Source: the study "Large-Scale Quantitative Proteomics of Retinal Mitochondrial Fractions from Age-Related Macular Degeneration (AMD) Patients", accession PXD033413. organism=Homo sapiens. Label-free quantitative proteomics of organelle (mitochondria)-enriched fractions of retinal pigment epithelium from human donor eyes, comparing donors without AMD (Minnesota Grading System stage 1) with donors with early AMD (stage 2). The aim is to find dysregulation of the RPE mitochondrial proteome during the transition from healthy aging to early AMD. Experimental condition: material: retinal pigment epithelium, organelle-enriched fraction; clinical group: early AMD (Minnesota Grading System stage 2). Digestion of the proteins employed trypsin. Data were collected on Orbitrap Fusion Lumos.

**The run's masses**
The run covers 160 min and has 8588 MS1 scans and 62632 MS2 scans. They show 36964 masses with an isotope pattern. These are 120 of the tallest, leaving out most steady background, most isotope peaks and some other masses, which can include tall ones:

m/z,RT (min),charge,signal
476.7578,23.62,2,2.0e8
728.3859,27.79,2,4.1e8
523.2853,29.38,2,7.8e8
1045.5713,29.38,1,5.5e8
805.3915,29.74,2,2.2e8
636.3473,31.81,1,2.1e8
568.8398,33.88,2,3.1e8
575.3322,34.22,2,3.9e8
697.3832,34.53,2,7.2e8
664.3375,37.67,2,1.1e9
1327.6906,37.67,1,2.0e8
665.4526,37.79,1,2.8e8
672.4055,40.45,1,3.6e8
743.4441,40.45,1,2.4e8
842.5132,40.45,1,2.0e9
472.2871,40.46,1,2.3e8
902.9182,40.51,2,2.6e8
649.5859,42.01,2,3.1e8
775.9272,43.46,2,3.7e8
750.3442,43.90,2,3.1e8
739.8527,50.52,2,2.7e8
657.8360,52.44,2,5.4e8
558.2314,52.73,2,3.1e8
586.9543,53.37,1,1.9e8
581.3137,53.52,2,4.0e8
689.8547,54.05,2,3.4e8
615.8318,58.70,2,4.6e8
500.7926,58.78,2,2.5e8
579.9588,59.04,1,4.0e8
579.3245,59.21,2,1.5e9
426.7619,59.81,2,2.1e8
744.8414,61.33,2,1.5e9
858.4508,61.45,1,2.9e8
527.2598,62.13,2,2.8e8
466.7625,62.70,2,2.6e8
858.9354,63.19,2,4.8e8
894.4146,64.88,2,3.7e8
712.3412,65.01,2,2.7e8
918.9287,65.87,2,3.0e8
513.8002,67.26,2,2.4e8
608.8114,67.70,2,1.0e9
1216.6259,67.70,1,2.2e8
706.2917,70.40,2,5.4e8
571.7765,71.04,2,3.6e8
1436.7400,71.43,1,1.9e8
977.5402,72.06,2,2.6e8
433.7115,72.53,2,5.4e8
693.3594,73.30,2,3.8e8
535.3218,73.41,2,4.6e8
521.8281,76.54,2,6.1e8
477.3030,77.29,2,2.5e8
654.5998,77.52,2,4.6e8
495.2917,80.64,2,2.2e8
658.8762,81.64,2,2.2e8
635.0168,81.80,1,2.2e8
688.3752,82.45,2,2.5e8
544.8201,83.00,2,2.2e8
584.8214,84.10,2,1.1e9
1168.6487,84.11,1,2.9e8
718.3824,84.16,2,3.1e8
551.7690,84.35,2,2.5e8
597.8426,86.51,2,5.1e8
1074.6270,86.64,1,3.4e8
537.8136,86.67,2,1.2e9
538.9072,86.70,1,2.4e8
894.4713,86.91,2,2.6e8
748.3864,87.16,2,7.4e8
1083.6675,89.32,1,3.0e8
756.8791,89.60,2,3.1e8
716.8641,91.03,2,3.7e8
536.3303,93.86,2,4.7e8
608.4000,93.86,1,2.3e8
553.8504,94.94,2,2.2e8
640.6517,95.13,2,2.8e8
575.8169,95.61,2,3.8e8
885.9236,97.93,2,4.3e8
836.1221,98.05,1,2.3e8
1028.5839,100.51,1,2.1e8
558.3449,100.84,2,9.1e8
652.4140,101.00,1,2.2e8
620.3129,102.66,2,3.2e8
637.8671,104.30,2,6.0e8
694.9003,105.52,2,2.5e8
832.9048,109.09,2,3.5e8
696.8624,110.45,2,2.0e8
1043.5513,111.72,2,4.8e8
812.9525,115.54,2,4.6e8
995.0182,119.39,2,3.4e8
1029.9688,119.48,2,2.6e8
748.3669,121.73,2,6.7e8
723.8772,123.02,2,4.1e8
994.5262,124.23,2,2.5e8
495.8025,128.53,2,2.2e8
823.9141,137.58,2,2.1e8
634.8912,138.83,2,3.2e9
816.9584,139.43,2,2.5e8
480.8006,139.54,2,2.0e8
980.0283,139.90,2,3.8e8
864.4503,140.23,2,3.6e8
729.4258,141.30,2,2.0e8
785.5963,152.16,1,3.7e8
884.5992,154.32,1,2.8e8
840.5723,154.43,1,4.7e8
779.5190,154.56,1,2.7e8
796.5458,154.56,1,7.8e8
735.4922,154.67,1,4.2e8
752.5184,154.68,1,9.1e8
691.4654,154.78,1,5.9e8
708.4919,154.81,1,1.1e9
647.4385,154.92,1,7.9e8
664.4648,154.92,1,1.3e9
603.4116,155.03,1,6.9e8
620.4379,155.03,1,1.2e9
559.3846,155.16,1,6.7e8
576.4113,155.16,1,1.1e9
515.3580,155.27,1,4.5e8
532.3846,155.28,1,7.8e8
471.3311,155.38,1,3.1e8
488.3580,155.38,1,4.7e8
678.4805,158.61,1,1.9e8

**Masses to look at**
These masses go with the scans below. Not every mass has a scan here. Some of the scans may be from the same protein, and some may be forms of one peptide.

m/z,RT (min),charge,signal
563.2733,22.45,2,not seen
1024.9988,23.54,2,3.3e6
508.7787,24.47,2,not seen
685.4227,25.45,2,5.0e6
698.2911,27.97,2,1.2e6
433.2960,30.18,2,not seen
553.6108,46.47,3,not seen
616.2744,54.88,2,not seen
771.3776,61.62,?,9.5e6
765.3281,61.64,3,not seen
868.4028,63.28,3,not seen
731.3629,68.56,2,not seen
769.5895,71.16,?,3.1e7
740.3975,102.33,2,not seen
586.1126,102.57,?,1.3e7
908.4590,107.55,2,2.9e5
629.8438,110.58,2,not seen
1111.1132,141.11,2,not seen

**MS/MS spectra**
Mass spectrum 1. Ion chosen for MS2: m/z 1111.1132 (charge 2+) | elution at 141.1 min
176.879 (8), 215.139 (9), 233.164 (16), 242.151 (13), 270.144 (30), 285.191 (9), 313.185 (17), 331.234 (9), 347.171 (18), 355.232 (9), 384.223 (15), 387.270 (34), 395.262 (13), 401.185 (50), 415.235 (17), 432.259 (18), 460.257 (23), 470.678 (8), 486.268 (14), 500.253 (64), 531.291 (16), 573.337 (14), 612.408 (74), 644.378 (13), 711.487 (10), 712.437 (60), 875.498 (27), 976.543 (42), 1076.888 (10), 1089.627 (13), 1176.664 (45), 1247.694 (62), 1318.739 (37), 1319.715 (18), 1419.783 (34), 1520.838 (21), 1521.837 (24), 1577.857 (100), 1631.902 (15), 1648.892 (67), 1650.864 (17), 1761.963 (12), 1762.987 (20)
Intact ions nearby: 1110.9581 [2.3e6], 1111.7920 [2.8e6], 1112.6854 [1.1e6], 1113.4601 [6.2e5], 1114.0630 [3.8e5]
Ions assigned:
215.139 → internal LT
233.164 → a2+
242.151 → internal GAL
313.185 → internal AGAL
347.171 → internal FAGA
387.270 → y3+
432.259 → a5+
460.257 → b5+
573.337 → b6+
644.378 → b7+
712.437 → y6+
875.498 → y7+
976.543 → y8+
1089.627 → y9+
1176.664 → y10+
1247.694 → y11+
1318.739 → y12+
1419.783 → y13+
1520.838 → y14+
1521.837 → y14+ iso1
1577.857 → y15+
1648.892 → y16+
1761.963 → y17+
Hits:
1) LFAGALAGTTAASLTYPLDLVR	99%
Source protein: Mitochondrial coenzyme A transporter SLC25A42 (SLC25A42, Q86VD7)

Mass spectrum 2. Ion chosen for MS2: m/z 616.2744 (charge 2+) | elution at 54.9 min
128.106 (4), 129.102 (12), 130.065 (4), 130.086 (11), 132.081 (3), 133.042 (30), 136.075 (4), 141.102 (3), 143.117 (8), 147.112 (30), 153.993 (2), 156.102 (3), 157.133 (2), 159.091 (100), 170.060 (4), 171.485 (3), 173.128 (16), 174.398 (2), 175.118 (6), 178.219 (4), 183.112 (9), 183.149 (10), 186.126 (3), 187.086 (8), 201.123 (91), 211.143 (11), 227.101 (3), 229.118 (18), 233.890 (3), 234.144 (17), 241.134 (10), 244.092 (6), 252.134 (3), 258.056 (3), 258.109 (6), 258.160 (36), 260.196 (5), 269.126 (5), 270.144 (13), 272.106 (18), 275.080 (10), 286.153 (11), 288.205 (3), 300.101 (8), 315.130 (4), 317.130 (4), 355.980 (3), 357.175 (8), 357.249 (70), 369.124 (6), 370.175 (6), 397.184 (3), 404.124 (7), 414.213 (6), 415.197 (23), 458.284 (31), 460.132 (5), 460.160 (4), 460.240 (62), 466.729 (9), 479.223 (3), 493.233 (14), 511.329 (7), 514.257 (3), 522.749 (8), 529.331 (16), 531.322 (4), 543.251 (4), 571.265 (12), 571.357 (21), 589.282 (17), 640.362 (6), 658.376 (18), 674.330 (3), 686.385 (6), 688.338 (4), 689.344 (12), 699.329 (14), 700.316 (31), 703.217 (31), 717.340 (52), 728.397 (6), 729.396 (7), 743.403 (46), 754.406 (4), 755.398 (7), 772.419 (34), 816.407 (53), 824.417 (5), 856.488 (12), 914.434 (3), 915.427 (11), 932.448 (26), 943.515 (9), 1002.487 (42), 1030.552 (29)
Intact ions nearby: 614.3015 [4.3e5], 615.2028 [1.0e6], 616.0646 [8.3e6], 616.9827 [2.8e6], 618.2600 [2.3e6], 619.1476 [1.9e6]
Ions assigned:
129.102 → y1-H2O+
130.086 → y1-NH3+
133.042 → C(cam) immonium
147.112 → y1+
252.134 → internal ATP-H2O
260.196 → y2+
270.144 → internal ATP
272.106 → a3+
300.101 → b3+
315.130 → internal NEA
357.249 → y3+
404.124 → internal C(+57.02)NE
460.132 → b4+
466.729 → y8++
529.331 → y5+
640.362 → y6-H2O+
658.376 → y6+
703.217 → b6+
754.406 → y7-H2O+
755.398 → y7-NH3+
772.419 → y7+
914.434 → y8-H2O+
915.427 → y8-NH3+
932.448 → y8+
Hits:
1) C(+39.99)GVC(+57.02)NEATPIK	70%
Source protein: Type 1 phosphatidylinositol 4,5-bisphosphate 4-phosphatase (PIP4P1, Q86T03), if the peptide is right

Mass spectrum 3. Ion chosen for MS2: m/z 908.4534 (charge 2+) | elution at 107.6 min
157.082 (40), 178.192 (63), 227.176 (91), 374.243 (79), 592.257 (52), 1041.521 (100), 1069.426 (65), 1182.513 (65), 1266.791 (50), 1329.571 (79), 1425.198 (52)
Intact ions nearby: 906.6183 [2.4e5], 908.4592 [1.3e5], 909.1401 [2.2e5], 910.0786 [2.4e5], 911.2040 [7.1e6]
Ions assigned:
227.176 → b2+
374.243 → b3+
1069.426 → y9+
1182.513 → y10+
1329.571 → y11+
Hits:
1) ILFIFIDSDHTD(-18.01)NQR	10%
2) ILFIFID(-18.01)SDHTDNQR	10%
3) ILFIFIDSD(-18.01)HTDNQR	10%
Source protein: Protein disulfide-isomerase (P4HB, P07237), if the peptide is right

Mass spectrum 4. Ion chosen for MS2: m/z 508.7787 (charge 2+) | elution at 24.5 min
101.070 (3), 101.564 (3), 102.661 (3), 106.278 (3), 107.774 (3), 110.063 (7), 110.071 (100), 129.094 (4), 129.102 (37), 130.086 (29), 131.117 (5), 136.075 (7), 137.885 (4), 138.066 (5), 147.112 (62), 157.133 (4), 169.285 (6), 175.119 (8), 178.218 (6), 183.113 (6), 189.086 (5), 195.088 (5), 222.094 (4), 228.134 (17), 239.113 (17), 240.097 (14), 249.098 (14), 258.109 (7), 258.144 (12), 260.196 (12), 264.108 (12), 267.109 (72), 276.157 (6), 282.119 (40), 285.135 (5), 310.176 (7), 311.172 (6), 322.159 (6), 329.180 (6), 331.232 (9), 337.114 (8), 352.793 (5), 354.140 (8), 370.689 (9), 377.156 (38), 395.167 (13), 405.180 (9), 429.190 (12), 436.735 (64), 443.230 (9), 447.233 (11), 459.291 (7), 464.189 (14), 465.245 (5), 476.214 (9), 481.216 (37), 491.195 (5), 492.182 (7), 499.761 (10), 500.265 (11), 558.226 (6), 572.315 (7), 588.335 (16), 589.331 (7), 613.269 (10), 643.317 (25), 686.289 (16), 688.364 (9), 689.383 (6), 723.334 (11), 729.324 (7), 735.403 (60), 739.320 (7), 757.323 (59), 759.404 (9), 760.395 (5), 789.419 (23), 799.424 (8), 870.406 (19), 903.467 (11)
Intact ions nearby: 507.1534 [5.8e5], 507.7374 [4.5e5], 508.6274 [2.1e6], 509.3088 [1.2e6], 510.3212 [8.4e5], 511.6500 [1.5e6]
Ions assigned:
101.070 → Q immonium
110.071 → H immonium
129.102 → y1-H2O+
130.086 → y1-NH3+
136.075 → Y immonium
147.112 → y1+
228.134 → b2+
310.176 → y2+
311.172 → b3-H2O+
329.180 → b3+
443.230 → y7-H2O++
447.233 → y3+
500.265 → prec-NH3++
688.364 → y5+
789.419 → y6+
903.467 → y7+
Hits:
1) LNTLQHYK	98%
Source protein: Plexin-B1 (PLXNB1, O43157) (or a close relative)
Looks chimeric with: SGHFEQAIK [z=2] - y2+ 260.196, b3+ 282.119, y3+ 331.232, y4+ 459.291, b5+ 558.226, y5+ 588.335, b6+ 686.289, y6+ 735.403, b7+ 757.323, b8+ 870.406

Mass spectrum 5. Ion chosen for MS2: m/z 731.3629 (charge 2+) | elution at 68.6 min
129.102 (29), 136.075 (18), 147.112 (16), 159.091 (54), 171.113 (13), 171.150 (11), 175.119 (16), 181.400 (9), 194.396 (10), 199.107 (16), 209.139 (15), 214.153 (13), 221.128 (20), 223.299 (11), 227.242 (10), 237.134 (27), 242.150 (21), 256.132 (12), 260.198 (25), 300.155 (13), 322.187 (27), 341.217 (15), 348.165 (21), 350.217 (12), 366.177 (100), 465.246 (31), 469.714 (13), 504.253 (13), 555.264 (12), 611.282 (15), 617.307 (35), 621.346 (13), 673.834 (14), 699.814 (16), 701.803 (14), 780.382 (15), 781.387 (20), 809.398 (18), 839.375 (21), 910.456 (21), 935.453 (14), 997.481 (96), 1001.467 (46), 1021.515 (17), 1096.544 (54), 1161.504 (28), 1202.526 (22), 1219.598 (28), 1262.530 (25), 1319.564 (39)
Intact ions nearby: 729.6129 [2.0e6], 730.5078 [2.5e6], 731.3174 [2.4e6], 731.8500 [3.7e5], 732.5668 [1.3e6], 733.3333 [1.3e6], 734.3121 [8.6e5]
Ions assigned:
129.102 → y1-H2O+
147.112 → y1+
260.198 → y2+
348.165 → b3-H2O+
350.217 → internal LHV
366.177 → b3+
465.246 → b4+
617.307 → y11++
809.398 → y7+
839.375 → b8+
910.456 → y8+
997.481 → y9+
1096.544 → y10+
1202.526 → b11+
Hits:
1) DLHVSTGEFTDLK	99%
Source protein: Centromere/kinetochore protein zw10 homolog (ZW10, O43264)

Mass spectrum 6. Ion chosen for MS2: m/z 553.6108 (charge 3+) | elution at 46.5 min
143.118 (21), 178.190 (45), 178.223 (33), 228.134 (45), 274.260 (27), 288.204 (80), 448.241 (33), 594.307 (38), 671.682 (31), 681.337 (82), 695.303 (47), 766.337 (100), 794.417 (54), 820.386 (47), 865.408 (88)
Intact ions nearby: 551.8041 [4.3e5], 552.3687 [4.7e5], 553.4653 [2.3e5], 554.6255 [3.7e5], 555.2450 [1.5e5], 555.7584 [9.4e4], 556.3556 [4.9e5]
Ions assigned:
594.307 → y6+
681.337 → y7+
695.303 → b6+
766.337 → b7+
794.417 → y8+
865.408 → b8+
Hits:
1) LHEDAEAVLSSSVSSK	90%
Source protein: Mitochondrial coenzyme A transporter SLC25A42 (SLC25A42, Q86VD7)

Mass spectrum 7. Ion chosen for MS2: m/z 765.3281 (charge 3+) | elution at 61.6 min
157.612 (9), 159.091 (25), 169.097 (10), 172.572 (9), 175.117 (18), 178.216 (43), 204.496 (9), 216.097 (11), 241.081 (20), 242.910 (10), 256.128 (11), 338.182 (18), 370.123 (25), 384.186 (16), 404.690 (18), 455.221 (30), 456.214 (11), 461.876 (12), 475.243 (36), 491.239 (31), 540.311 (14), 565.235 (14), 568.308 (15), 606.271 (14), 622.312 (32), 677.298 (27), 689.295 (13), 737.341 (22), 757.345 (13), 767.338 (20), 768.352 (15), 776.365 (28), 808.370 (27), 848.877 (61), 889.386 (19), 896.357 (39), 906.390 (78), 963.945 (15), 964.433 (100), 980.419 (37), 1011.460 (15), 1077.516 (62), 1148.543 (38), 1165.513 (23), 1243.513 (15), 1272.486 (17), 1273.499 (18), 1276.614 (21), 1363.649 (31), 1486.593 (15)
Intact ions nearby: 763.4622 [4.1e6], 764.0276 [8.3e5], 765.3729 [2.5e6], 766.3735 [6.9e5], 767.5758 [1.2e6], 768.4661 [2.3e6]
Ions assigned:
175.117 → y1+
241.081 → b2+
338.182 → y2+
370.123 → b3+
404.690 → y6++
475.243 → y3+
565.235 → b9++
622.312 → y4+
677.298 → b13-H2O++
689.295 → y13++
737.341 → y5+
767.338 → y14++
808.370 → y6+
848.877 → y15++
906.390 → y16++
980.419 → y8+
1165.513 → y11+
1243.513 → b11+
1486.593 → b14+
Hits:
1) (-17.03)-QEEIDYRPDGGAGDADFHYR	99%
Source protein: Chloride channel CLIC-like protein 1 (CLCC1, Q96S66)

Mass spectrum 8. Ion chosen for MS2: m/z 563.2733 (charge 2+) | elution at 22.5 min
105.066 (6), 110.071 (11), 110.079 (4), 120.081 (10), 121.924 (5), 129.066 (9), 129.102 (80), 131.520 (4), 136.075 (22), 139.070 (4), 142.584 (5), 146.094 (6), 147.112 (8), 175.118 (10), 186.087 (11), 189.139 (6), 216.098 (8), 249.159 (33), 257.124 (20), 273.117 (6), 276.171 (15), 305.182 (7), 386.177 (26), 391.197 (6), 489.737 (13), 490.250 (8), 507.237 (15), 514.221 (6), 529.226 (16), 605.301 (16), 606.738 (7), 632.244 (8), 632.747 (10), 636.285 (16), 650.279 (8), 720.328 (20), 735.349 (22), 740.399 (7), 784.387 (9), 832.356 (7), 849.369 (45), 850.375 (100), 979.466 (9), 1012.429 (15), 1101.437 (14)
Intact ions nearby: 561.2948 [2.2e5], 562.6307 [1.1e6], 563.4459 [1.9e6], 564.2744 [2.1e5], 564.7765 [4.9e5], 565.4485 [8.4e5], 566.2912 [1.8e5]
Ions assigned:
120.081 → F immonium
129.102 → y1-H2O+
147.112 → y1+
276.171 → b2+
305.182 → y3+
391.197 → b3+
489.737 → y9++
507.237 → y5+
636.285 → y6+
735.349 → y7+
832.356 → y8-H2O+
850.375 → y8+
Hits:
1) FKDVESDSAK	99%
Source protein: Protein disulfide-isomerase (P4HB, P07237)

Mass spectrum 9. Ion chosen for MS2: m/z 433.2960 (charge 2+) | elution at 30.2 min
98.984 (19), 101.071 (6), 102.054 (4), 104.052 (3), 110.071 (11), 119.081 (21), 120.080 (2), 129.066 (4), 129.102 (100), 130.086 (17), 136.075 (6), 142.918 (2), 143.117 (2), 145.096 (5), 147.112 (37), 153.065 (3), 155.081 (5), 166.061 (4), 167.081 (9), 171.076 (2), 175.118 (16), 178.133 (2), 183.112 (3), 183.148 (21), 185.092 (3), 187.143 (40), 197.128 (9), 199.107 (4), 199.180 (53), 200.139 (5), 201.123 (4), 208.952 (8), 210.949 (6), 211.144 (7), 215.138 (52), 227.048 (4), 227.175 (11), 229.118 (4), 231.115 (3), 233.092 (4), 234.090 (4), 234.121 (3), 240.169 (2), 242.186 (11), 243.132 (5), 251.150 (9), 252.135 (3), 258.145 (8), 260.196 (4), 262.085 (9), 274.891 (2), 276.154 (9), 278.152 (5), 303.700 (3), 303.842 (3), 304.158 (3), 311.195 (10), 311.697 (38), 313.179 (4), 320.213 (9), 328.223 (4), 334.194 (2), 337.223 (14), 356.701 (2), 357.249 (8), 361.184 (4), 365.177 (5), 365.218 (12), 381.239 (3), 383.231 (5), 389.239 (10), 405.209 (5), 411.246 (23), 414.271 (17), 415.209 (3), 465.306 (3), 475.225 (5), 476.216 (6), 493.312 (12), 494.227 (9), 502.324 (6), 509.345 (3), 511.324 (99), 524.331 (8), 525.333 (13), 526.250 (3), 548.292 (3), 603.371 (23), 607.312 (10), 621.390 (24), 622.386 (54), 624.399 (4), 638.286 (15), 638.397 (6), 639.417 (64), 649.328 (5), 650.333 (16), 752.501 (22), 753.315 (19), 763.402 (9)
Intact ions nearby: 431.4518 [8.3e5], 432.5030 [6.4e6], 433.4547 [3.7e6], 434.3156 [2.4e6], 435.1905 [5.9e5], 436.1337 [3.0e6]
Ions assigned:
129.102 → y1-H2O+
130.086 → y1-NH3+
147.112 → y1+
199.180 → a2+
227.175 → b2+
242.186 → y2-H2O+
252.135 → internal PGP
260.196 → y2+
303.700 → b6++
311.697 → y6-NH3++
320.213 → y6++
357.249 → y3+
365.218 → internal PGPL
414.271 → y4+
509.345 → b5+
511.324 → y5+
622.386 → y6-NH3+
639.417 → y6+
752.501 → y7+
Hits:
1) LLKPGPLK	99%
Source protein: Secreted frizzled-related protein 5 (SFRP5, Q5T4F7)

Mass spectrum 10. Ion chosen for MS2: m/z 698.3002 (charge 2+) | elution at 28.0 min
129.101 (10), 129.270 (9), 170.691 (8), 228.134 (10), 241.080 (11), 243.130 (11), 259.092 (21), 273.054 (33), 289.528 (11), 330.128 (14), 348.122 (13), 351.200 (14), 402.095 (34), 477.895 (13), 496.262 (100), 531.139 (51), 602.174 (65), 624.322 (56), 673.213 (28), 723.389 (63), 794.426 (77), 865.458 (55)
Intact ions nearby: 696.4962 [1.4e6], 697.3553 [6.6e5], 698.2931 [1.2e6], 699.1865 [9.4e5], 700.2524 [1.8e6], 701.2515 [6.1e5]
Ions assigned:
228.134 → internal VQ
241.080 → internal EE-H2O
259.092 → internal EE
273.054 → b2+
330.128 → internal EEA
402.095 → b3+
496.262 → y4+
531.139 → b4+
602.174 → b5+
624.322 → y5+
673.213 → b6+
723.389 → y6+
794.426 → y7+
865.458 → y8+
Hits:
1) C(+39.99)EEEAAVQPHSR	75%
Source protein: LIM and calponin homology domains-containing protein 1 (LIMCH1, Q9UPQ0), if the peptide is right

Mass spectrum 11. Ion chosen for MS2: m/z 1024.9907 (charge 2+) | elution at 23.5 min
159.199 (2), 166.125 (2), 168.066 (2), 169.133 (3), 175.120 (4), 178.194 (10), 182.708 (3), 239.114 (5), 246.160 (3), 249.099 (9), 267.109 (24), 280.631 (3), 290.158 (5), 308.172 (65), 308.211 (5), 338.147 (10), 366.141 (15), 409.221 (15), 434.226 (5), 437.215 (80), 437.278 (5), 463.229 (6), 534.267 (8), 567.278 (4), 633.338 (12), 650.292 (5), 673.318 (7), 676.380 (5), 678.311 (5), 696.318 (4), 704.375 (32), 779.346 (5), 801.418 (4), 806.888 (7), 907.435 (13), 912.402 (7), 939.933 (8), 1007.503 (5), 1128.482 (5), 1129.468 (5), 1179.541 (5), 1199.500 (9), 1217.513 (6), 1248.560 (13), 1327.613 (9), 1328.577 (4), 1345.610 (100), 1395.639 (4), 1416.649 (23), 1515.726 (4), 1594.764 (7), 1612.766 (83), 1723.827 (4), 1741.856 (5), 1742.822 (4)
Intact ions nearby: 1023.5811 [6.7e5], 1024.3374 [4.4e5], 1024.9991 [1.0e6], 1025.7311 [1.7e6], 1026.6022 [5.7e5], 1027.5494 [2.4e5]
Ions assigned:
239.114 → internal HE-CO
249.099 → internal HE-H2O
267.109 → internal HE
290.158 → b3-H2O+
308.172 → b3+
338.147 → internal AHE
409.221 → a4+
434.226 → y4+
437.215 → b4+
463.229 → internal HEPV
534.267 → b5+
567.278 → internal PPEDK
633.338 → b6+
650.292 → y6+
673.318 → y12++
676.380 → a7+
696.318 → internal PPEDKE
704.375 → b7+
779.346 → y7+
801.418 → b8+
806.888 → y15++
907.435 → y8+
939.933 → y17++
1248.560 → y11+
1327.613 → y12-H2O+
1328.577 → y12-NH3+
1345.610 → y12+
1416.649 → y13+
1515.726 → y14+
1594.764 → y15-H2O+
1612.766 → y15+
1723.827 → y16-H2O+
Hits:
1) VAHEPVAPPEDKESESEAK	99%
Source protein: Phosphatidate cytidylyltransferase 2 (CDS2, O95674)

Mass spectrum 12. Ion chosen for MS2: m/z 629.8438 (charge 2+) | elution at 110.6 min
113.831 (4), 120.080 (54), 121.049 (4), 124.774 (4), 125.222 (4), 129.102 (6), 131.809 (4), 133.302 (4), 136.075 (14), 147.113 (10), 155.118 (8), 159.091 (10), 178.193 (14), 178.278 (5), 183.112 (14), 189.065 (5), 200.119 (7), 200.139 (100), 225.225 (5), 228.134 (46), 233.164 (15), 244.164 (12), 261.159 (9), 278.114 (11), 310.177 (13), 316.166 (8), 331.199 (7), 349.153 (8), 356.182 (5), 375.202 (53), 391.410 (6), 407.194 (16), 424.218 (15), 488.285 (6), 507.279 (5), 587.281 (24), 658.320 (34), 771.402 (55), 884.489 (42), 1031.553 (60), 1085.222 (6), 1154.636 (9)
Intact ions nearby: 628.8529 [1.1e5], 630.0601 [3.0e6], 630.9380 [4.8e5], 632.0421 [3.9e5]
Ions assigned:
120.080 → F immonium
129.102 → y1-H2O+
136.075 → Y immonium
147.113 → y1+
200.139 → a2+
228.134 → b2+
233.164 → internal LF-CO
261.159 → internal LF
278.114 → internal YN
310.177 → y2+
349.153 → internal AYN
375.202 → b3+
407.194 → y3-NH3+
424.218 → y3+
488.285 → b4+
587.281 → y4+
658.320 → y5+
771.402 → y6+
884.489 → y7+
1031.553 → y8+
Hits:
1) NLFILAYNYK	99%
Source protein: Fatty acid CoA ligase Acsl3 (ACSL3, O95573)

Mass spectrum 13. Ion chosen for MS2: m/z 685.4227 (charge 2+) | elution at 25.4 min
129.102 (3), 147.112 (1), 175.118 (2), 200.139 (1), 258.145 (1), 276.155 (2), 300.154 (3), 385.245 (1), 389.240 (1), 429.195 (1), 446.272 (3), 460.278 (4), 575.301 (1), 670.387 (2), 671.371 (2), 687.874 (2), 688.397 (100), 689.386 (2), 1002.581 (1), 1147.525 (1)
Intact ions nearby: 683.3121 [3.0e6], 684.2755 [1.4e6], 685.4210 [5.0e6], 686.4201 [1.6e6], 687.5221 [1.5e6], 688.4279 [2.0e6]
Ions assigned:
129.102 → y1-H2O+
147.112 → y1+
258.145 → y2-H2O+
276.155 → y2+
300.154 → internal VEA
389.240 → y3+
460.278 → y4+
670.387 → y6-H2O+
671.371 → y6-NH3+
688.397 → y6+
Hits:
1) LLRVLSVEAIEK	90%
Source protein: Protein SPATA31F1 (SPATA31F1, Q6ZU69) (or a close relative)

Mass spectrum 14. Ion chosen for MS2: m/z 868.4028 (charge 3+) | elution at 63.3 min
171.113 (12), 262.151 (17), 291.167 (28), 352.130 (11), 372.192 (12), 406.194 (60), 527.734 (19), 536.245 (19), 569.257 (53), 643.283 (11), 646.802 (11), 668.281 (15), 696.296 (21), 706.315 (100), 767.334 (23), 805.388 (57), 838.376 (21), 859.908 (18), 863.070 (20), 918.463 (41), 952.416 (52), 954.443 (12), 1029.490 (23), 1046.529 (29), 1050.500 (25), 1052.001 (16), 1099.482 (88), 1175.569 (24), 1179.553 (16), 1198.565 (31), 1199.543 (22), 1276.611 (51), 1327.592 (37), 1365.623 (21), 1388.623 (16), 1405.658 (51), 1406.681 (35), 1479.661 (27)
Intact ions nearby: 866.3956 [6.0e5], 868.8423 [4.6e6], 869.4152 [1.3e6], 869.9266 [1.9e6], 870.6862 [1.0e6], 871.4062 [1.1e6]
Ions assigned:
171.113 → b2+
291.167 → y3+
406.194 → y4+
569.257 → y5+
696.296 → b7+
706.315 → y6+
767.334 → b8+
805.388 → y7+
838.376 → b9+
918.463 → y8+
952.416 → b10+
1029.490 → y9-NH3+
1046.529 → y9+
1099.482 → b11+
1175.569 → y10+
1198.565 → b12+
1276.611 → y11+
1327.592 → b13+
1388.623 → y12-NH3+
1405.658 → y12+
Hits:
1) GIDSEGHAANFVETEQIVHYN(+0.98)GSK	98%
Source protein: Phosphatidylinositol-3-phosphatase SAC1 (SACM1L, Q9NTJ5)

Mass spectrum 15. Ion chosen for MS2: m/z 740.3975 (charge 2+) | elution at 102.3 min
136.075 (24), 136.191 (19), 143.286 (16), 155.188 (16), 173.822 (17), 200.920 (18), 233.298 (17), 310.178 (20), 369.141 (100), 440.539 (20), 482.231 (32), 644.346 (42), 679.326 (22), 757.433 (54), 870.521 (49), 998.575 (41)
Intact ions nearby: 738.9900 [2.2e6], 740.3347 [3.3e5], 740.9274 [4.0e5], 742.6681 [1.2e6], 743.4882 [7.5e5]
Ions assigned:
369.141 → b3+
482.231 → b4+
644.346 → y5+
757.433 → y6+
870.521 → y7+
998.575 → y8+
Hits:
1) (-17.03)-QEQLQLINNQLR	90%
Source protein: LIM and calponin homology domains-containing protein 1 (LIMCH1, Q9UPQ0)

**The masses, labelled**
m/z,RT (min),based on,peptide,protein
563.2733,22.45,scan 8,FKDVESDSAK,P4HB
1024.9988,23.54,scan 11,VAHEPVAPPEDKESESEAK,CDS2
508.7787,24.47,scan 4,LNTLQHYK,PLXNB1 (or a close relative)
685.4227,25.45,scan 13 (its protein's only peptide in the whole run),LLRVLSVEAIEK,SPATA31F1 (or a close relative) (rests on one peptide)
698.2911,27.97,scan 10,C(+39.99)EEEAAVQPHSR (uncertain),"LIMCH1, if the peptide is right"
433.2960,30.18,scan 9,LLKPGPLK,SFRP5
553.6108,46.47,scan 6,LHEDAEAVLSSSVSSK,SLC25A42
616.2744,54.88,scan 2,C(+39.99)GVC(+57.02)NEATPIK (uncertain),"PIP4P1, if the peptide is right"
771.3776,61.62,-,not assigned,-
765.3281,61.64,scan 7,(-17.03)-QEEIDYRPDGGAGDADFHYR,CLCC1
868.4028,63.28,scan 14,GIDSEGHAANFVETEQIVHYN(+0.98)GSK,SACM1L
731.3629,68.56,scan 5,DLHVSTGEFTDLK,ZW10
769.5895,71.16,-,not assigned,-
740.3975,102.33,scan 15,(-17.03)-QEQLQLINNQLR,LIMCH1
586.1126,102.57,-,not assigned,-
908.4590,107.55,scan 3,ILFIFIDSDHTD(-18.01)NQR (only a guess),"P4HB, if the peptide is right"
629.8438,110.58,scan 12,NLFILAYNYK,ACSL3
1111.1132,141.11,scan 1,LFAGALAGTTAASLTYPLDLVR,SLC25A42

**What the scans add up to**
- Scans 1 and 6: 2 peptides of Mitochondrial coenzyme A transporter SLC25A42 (SLC25A42, Q86VD7). These scans cover residues 12-27 and 135-156 of its 318 residues.